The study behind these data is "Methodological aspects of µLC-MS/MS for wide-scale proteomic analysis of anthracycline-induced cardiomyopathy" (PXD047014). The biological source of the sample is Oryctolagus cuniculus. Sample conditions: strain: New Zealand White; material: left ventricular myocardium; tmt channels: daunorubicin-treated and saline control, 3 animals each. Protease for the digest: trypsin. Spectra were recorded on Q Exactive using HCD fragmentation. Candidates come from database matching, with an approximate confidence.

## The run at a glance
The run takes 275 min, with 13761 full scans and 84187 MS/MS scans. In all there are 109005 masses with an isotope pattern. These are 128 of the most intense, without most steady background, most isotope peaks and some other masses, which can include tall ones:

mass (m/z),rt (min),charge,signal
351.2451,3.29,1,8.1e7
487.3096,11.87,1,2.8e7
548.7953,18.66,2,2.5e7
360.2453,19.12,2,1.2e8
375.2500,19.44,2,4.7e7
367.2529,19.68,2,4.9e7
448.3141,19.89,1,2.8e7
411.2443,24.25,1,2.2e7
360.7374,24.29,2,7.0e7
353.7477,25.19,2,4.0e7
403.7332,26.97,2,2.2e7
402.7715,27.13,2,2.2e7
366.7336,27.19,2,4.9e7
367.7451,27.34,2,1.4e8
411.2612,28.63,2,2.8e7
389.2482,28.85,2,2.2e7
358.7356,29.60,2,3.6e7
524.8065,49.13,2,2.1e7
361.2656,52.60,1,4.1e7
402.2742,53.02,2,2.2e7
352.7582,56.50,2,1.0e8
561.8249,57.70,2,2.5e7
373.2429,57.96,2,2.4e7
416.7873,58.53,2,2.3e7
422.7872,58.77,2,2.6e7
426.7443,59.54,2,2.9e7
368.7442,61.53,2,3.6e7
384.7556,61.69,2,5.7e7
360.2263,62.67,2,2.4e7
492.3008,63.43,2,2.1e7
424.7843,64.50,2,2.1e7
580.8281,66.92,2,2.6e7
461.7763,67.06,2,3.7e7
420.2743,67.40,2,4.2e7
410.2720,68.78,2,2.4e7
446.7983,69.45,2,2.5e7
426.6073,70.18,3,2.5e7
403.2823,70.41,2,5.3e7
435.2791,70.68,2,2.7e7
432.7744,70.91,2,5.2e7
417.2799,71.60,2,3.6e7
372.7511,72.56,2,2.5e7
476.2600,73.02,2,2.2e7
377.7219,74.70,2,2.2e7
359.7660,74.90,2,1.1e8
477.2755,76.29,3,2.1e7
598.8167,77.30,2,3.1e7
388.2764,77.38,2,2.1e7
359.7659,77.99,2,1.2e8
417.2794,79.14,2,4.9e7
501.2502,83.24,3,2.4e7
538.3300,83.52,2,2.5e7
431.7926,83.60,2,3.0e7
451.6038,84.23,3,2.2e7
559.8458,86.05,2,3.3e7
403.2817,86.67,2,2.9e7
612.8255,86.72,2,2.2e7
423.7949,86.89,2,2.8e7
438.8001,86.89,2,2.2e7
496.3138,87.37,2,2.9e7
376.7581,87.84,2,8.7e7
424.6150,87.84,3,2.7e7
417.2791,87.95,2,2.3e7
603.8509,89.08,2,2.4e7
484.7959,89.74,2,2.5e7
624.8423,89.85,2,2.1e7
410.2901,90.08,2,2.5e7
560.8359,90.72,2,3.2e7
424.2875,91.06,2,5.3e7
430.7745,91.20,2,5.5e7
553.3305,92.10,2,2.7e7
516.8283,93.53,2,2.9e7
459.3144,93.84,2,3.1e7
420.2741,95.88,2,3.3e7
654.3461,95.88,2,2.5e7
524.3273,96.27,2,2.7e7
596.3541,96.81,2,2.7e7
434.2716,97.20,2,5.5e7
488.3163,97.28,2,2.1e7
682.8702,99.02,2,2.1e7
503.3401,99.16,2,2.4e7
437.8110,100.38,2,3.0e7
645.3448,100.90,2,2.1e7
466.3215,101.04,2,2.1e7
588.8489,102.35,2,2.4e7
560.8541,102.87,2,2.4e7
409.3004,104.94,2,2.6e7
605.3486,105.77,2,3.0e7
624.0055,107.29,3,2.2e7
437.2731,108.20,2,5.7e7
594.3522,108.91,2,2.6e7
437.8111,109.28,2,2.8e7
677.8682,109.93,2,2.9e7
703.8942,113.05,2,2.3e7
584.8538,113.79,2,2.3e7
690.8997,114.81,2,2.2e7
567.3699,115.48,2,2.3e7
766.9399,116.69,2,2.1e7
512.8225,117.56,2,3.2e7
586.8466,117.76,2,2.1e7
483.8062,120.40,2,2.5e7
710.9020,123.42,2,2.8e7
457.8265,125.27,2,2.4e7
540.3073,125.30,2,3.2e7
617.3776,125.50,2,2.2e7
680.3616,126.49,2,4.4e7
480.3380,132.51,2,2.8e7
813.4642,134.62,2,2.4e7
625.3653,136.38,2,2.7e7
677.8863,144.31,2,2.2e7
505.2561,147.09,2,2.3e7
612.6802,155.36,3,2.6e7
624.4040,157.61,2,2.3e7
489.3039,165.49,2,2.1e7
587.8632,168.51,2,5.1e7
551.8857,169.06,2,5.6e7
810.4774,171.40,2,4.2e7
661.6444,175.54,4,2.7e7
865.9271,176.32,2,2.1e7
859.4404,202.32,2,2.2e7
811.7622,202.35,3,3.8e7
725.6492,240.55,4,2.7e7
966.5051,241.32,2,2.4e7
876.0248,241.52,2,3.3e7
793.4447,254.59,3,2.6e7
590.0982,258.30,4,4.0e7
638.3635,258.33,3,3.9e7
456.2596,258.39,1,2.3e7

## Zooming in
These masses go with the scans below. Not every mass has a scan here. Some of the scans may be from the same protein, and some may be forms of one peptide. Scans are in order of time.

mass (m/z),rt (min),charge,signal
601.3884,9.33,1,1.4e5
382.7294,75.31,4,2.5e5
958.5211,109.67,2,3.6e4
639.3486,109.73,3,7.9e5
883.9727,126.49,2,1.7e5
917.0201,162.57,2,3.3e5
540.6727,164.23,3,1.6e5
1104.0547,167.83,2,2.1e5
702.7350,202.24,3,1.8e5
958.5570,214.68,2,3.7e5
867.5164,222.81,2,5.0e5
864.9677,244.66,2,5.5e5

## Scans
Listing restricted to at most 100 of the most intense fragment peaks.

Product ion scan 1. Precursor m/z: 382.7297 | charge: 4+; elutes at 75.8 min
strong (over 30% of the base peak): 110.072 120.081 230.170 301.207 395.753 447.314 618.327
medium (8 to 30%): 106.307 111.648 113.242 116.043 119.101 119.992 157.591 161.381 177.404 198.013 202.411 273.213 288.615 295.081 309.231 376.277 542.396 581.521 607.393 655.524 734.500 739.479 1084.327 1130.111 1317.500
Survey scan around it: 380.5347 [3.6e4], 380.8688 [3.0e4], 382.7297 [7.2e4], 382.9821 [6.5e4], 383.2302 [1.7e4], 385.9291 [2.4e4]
Marked peaks: no assignments
Call: unassigned

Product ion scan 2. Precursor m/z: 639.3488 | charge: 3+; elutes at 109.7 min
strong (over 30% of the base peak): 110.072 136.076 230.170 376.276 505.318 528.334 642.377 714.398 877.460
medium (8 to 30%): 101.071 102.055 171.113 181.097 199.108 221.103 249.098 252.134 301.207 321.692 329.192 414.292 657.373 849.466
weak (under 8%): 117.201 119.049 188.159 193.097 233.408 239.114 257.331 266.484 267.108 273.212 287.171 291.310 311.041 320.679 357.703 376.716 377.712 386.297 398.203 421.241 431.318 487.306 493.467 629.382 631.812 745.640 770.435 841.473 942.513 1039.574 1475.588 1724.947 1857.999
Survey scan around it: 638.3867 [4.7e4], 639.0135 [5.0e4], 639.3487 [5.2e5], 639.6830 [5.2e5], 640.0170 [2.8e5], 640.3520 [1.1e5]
Marked peaks:
ion	m/z
imm. Q	101.071
imm. E	102.055
imm. H	110.072
imm. Y	136.076
internal-PT-CO	171.113
internal-PT-H2O	181.097
internal-PT	199.108
tag ion	230.170
internal-HE-CO	239.114
internal-HE-H2O	249.098
internal-HE	267.108
a1	273.212
b1	301.207
y3++	321.692
y1	376.276
y4-H2O++	376.716
a2	386.297
internal-PTAQ	398.203
b2	414.292
y5++	421.241
y2-H2O	487.306
y2	505.318
b3	528.334
a4	629.382
y3	642.377
b4	657.373
b5	714.398
y4	770.435
y5	841.473
a6	849.466
b6	877.460
y6	942.513
y7	1039.574
Call: [TMT6plex]-ALNEGYPTAQHEK[TMT6plex] [0.99]
Protein: Very long-chain specific acyl-CoA dehydrogenase, mitochondrial (ACADVL, G1TLK9)

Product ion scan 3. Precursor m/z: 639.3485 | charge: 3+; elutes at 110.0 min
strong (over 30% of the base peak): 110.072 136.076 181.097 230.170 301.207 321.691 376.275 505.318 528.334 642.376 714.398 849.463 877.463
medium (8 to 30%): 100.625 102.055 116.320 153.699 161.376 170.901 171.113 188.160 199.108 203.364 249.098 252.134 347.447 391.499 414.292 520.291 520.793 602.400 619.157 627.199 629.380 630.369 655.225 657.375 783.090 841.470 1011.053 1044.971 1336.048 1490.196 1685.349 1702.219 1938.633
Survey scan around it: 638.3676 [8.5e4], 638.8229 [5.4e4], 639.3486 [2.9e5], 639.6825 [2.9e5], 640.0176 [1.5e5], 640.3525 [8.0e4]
The same precursor as scan 2 and at about the same time. The peaks in common include scan 2's b4, b5, b6, y1, y2, y3, y3++ and y5.
Marked peaks:
ion	m/z
imm. E	102.055
imm. H	110.072
imm. Y	136.076
internal-PT-CO	171.113
internal-PT-H2O	181.097
internal-PT	199.108
tag ion	230.170
b1	301.207
y3++	321.691
y1	376.275
b2	414.292
y2	505.318
y7++	520.291
y7++ M+1	520.793
b3	528.334
a4	629.380
y3	642.376
b4	657.375
b5	714.398
y5	841.470
a6	849.463
b6	877.463
Call: [TMT6plex]-ALNEGYPTAQHEK[TMT6plex] [0.99]
Protein: Very long-chain specific acyl-CoA dehydrogenase, mitochondrial (ACADVL, G1TLK9)

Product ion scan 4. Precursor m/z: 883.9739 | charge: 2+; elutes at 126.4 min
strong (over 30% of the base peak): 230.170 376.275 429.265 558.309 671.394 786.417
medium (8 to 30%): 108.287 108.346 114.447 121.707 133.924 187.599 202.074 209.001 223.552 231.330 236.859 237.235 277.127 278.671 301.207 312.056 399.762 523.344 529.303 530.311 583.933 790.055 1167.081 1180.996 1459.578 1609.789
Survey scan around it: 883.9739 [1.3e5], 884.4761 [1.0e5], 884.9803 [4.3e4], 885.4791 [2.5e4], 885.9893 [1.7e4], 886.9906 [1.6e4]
Marked peaks:
ion	m/z
tag ion	230.170
b1	301.207
y1	376.275
b2	429.265
y2	523.344
a3	530.311
b3	558.309
b4	671.394
b5	786.417
Call: [TMT6plex]-AQEIDQSNEFK[TMT6plex] [0.95]
Protein: Isovaleryl-CoA dehydrogenase, mitochondrial (IVD, G1SW97)

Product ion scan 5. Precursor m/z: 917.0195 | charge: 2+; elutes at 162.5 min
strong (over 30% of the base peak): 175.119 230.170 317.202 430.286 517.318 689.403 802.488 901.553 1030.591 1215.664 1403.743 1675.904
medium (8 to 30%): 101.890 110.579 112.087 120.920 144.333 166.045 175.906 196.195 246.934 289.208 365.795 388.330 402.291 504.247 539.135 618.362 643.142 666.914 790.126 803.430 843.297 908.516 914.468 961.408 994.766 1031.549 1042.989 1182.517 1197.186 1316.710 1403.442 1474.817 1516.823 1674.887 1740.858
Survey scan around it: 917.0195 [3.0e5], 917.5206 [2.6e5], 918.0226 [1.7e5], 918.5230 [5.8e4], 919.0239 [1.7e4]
Marked peaks:
ion	m/z
imm. R-NH3	112.087
y1	175.119
tag ion	230.170
a1	289.208
b1	317.202
a2	402.291
b2	430.286
b3	517.318
b4	618.362
b5	689.403
b6	802.488
y8	803.430
b7	901.553
prec-NH3++	908.516
y9-H2O	914.468
b8	1030.591
y10	1031.549
b10	1215.664
y13	1316.710
y14	1403.743
y15	1516.823
Call: [TMT6plex]-SISTALVEQGGVVTSR [0.99]
Protein: Very long-chain specific acyl-CoA dehydrogenase, mitochondrial (ACADVL, G1TLK9)

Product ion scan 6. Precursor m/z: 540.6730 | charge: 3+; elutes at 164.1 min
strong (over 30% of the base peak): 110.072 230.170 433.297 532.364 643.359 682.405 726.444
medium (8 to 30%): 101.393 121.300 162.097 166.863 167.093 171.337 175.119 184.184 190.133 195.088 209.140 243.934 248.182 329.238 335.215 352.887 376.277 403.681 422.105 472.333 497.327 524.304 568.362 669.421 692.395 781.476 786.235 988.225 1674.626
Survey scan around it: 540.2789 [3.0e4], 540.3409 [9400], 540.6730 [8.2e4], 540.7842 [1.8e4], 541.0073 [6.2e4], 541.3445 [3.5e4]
Marked peaks:
ion	m/z
imm. H	110.072
internal-GH-CO	167.093
internal-GH	195.088
tag ion	230.170
b1	329.238
y4++	335.215
y1	376.277
y2	433.297
b3	497.327
y3	532.364
b4	568.362
y4	669.421
b5	682.405
y5	726.444
b6	781.476
Call: [TMT6plex]-VPAANVLGHVGK[TMT6plex] [0.99]
Protein: Isovaleryl-CoA dehydrogenase, mitochondrial (IVD, G1SW97)

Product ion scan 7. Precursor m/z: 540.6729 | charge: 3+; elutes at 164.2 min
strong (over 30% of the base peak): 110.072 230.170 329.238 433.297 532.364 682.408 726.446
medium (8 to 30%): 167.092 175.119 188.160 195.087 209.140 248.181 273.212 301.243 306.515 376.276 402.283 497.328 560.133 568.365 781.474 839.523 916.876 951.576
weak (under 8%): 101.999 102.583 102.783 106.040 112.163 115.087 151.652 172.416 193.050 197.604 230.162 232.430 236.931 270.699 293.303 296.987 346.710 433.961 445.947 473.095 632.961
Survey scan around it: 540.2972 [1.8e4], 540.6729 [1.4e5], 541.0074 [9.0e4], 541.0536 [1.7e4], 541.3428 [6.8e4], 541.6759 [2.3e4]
The same precursor as scan 6 and at about the same time. Shared peaks include scan 6's b3, b4, b5, b6, y1, y2, y3 and y5.
Marked peaks:
ion	m/z
imm. H	110.072
internal-GH-CO	167.092
internal-GH	195.087
tag ion	230.170
a1	301.243
b1	329.238
y1	376.276
y2	433.297
b3	497.328
y3	532.364
b4	568.365
b5	682.408
y5	726.446
b6	781.474
y6	839.523
b8	951.576
Call: [TMT6plex]-VPAANVLGHVGK[TMT6plex] [0.99]
Protein: Isovaleryl-CoA dehydrogenase, mitochondrial (IVD, G1SW97)

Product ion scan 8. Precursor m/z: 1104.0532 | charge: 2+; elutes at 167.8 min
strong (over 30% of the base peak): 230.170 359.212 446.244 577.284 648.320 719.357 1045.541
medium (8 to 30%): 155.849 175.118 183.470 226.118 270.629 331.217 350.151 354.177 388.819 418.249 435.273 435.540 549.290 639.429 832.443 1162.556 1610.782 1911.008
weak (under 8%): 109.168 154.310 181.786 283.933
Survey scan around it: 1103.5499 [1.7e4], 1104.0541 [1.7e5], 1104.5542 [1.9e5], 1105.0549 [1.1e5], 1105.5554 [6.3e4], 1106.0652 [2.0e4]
Marked peaks:
ion	m/z
y1	175.118
internal-PQ	226.118
tag ion	230.170
a1	331.217
internal-PQQ	354.177
b1	359.212
a2	418.249
y3	435.273
b2	446.244
a3	549.290
b3	577.284
b4	648.320
b5	719.357
b6	832.443
y8	1045.541
b9	1162.556
Call: [TMT6plex]-ESMAALQSDPQQQELFR [0.99]
Protein: Very long-chain specific acyl-CoA dehydrogenase, mitochondrial (ACADVL, G1TLK9)

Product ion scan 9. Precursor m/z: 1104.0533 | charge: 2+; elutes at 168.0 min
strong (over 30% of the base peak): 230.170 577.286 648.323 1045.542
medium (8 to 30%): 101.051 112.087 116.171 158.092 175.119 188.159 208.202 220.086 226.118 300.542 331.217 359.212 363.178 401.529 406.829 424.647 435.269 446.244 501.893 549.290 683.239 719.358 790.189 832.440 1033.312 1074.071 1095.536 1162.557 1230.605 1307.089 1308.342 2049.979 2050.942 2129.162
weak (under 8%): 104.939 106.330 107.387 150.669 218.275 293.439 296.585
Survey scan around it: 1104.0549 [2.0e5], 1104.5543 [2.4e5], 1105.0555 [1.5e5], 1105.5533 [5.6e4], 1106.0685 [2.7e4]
The same precursor as scan 8 and at about the same time. Shared peaks include scan 8's b3, b4, b5, b6, b9, y1, y3 and y8.
Marked peaks:
ion	m/z
imm. R-NH3	112.087
y1-NH3	158.092
y1	175.119
internal-PQ	226.118
tag ion	230.170
a1	331.217
b1	359.212
y3	435.269
b2	446.244
a3	549.290
b3	577.286
b4	648.323
b5	719.358
b6	832.440
y8	1045.542
prec-NH3++	1095.536
b9	1162.557
Call: [TMT6plex]-ESMAALQSDPQQQELFR [0.99]
Protein: Very long-chain specific acyl-CoA dehydrogenase, mitochondrial (ACADVL, G1TLK9)

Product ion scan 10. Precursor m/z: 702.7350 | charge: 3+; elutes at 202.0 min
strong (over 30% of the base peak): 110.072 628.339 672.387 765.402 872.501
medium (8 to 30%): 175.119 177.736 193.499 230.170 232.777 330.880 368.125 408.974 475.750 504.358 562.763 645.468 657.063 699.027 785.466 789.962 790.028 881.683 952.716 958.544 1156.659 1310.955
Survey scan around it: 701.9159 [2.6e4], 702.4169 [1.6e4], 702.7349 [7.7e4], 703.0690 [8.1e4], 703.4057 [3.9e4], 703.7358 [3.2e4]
Marked peaks:
ion	m/z
imm. H	110.072
y1	175.119
tag ion	230.170
y5	628.339
b6	672.387
y6	765.402
b7	785.466
b8	872.501
Call: [TMT6plex]-AGLGSGLSLSGIVHPELNR [0.90]
Protein: Very long-chain specific acyl-CoA dehydrogenase, mitochondrial (ACADVL, G1TLK9)

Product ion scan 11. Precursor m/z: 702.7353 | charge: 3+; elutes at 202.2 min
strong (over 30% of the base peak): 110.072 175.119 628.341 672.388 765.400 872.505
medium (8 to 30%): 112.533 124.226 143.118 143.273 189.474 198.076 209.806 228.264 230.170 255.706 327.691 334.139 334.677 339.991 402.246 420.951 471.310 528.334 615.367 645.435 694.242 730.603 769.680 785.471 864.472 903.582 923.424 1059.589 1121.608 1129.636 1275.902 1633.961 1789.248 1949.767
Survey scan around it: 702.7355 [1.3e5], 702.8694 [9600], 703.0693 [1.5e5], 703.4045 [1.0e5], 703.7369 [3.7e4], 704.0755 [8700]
The same precursor as scan 10 and at about the same time. The peaks in common include scan 10's b6, b7, b8, y1, y5 and y6.
Marked peaks:
ion	m/z
imm. H	110.072
y1	175.119
tag ion	230.170
y3	402.246
b3	471.310
b4	528.334
b5	615.367
y5	628.341
b6	672.388
y6	765.400
b7	785.471
y7	864.472
b8	872.505
y10	1121.608
b11	1129.636
Call: [TMT6plex]-AGLGSGLSLSGIVHPELNR [0.99]
Protein: Very long-chain specific acyl-CoA dehydrogenase, mitochondrial (ACADVL, G1TLK9)

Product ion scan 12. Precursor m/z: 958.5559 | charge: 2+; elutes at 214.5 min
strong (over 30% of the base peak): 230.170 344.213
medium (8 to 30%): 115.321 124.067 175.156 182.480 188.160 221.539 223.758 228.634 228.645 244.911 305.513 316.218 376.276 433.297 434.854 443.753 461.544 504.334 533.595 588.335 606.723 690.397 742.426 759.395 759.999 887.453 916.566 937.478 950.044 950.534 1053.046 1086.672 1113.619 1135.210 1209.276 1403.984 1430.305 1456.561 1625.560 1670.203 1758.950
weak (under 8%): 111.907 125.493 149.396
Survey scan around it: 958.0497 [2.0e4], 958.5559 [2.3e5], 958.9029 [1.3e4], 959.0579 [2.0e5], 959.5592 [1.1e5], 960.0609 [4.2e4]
Marked peaks:
ion	m/z
tag ion	230.170
a1	316.218
b1	344.213
y1	376.276
y2	433.297
y3	504.334
b3	588.335
y5	690.397
b5	759.395
b7	887.453
y7	916.566
prec-NH3++	950.044
y9	1086.672
b9	1113.619
Call: [TMT6plex]-NPFGNAGLLIGEAGK[TMT6plex] [0.99]
Protein: Very long-chain specific acyl-CoA dehydrogenase, mitochondrial (ACADVL, G1TLK9)

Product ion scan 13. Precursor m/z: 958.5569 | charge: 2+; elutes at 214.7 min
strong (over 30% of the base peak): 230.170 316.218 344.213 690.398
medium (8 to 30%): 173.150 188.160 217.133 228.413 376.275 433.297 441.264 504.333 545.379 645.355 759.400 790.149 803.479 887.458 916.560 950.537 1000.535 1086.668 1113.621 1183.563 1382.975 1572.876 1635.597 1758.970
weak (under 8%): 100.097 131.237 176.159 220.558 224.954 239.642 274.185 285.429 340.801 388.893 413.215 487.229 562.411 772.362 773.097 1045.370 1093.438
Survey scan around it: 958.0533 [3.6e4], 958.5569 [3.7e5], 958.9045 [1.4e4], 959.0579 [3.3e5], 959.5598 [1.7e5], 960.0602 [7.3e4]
Same precursor as scan 12 and at about the same time. The peaks in common include scan 12's b7, b9, y1, y2, y3, y5, y7 and y9.
Marked peaks:
ion	m/z
tag ion	230.170
a1	316.218
b1	344.213
y1	376.275
y2	433.297
b2	441.264
internal-PFGNA	487.229
y3	504.333
b4	645.355
y5	690.398
b5	759.400
y6	803.479
b7	887.458
y7	916.560
b8	1000.535
y9	1086.668
b9	1113.621
y14	1572.876
Call: [TMT6plex]-NPFGNAGLLIGEAGK[TMT6plex] [0.99]
Protein: Very long-chain specific acyl-CoA dehydrogenase, mitochondrial (ACADVL, G1TLK9)

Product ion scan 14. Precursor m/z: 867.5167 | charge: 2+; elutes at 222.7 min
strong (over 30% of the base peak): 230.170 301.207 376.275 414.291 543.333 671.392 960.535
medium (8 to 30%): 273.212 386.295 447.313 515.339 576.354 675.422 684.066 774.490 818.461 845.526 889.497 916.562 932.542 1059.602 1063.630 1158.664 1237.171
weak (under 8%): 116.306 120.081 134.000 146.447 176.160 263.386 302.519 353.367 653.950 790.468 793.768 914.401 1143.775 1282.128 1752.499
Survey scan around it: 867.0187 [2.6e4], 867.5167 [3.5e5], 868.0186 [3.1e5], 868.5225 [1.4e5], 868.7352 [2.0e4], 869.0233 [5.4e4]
Marked peaks:
ion	m/z
imm. F	120.081
tag ion	230.170
a1	273.212
b1	301.207
y1	376.275
a2	386.295
b2	414.291
y2	447.313
a3	515.339
b3	543.333
y3	576.354
b4	671.392
y4	675.422
y5	774.490
a5	790.468
b5	818.461
y6	845.526
b6	889.497
y7	916.562
a7	932.542
b7	960.535
b8	1059.602
y8	1063.630
b9	1158.664
Call: [TMT6plex]-ALEQFAAVVEAK[TMT6plex] [0.99]
Protein: Very long-chain specific acyl-CoA dehydrogenase, mitochondrial (ACADVL, G1TLK9)

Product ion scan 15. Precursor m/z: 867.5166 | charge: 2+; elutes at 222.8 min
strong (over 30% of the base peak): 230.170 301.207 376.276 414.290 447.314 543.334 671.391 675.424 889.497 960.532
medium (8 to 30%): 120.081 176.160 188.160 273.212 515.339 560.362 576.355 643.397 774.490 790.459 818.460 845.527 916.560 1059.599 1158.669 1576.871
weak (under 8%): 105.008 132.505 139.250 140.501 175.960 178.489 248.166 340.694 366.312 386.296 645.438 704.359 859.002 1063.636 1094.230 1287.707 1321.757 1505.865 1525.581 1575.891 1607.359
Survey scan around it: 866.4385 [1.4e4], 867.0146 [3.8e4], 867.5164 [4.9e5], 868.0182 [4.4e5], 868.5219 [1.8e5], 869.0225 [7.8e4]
Same precursor as scan 14 and at about the same time. The peaks in common include scan 14's y1, y2, y3, y4, y5, y6, y7 and y8.
Marked peaks:
ion	m/z
imm. F	120.081
tag ion	230.170
a1	273.212
b1	301.207
y1	376.276
a2	386.296
b2	414.290
y2	447.314
a3	515.339
b3	543.334
y3	576.355
a4	643.397
b4	671.391
y4	675.424
y5	774.490
a5	790.459
b5	818.460
y6	845.527
prec-NH3++	859.002
b6	889.497
y7	916.560
b7	960.532
b8	1059.599
y8	1063.636
b9	1158.669
b10	1287.707
Call: [TMT6plex]-ALEQFAAVVEAK[TMT6plex] [0.99]
Protein: Very long-chain specific acyl-CoA dehydrogenase, mitochondrial (ACADVL, G1TLK9)

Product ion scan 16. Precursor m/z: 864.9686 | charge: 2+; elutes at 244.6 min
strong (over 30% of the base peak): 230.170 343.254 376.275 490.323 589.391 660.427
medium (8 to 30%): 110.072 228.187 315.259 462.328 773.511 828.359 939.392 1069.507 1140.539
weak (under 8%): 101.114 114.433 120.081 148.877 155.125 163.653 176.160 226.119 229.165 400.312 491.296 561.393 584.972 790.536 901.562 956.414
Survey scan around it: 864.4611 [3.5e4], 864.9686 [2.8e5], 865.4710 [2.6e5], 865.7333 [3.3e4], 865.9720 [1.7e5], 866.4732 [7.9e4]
Marked peaks:
ion	m/z
imm. F	120.081
tag ion	230.170
a1	315.259
b1	343.254
y1	376.275
a2	462.328
b2	490.323
y2	491.296
a3	561.393
b3	589.391
b4	660.427
b5	773.511
y5	828.359
b6	901.562
y6-NH3	939.392
y6	956.414
y7	1069.507
y8	1140.539
Call: [TMT6plex]-LFVALQGC[Methylthio]MDK[TMT6plex] [0.99]
Protein: Very long-chain specific acyl-CoA dehydrogenase, mitochondrial (ACADVL, G1TLK9)

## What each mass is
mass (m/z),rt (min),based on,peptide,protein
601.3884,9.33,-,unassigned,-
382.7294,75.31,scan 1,unassigned,-
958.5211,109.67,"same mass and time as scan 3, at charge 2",[TMT6plex]-ALNEGYPTAQHEK[TMT6plex],ACADVL
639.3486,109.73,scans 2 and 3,[TMT6plex]-ALNEGYPTAQHEK[TMT6plex],ACADVL
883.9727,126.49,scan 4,[TMT6plex]-AQEIDQSNEFK[TMT6plex],IVD
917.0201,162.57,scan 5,[TMT6plex]-SISTALVEQGGVVTSR,ACADVL
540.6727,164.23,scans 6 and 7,[TMT6plex]-VPAANVLGHVGK[TMT6plex],IVD
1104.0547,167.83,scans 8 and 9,[TMT6plex]-ESMAALQSDPQQQELFR,ACADVL
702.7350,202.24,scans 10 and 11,[TMT6plex]-AGLGSGLSLSGIVHPELNR,ACADVL
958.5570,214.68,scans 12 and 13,[TMT6plex]-NPFGNAGLLIGEAGK[TMT6plex],ACADVL
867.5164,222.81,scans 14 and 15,[TMT6plex]-ALEQFAAVVEAK[TMT6plex],ACADVL
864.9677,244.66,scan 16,[TMT6plex]-LFVALQGC[Methylthio]MDK[TMT6plex],ACADVL

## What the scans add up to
- Scans 2, 3, 5, 8, 9, 10, 11, 12, 13, 14, 15 and 16: 7 peptides of Very long-chain specific acyl-CoA dehydrogenase, mitochondrial (ACADVL, G1TLK9). These scans cover residues 469-479, 492-506, 512-530, 538-549, 587-599, 615-631 and 635-650 of its 654 residues.
- Scans 4, 6 and 7: 2 peptides of Isovaleryl-CoA dehydrogenase, mitochondrial (IVD, G1SW97). These scans cover residues 67-77 and 262-273 of its 425 residues.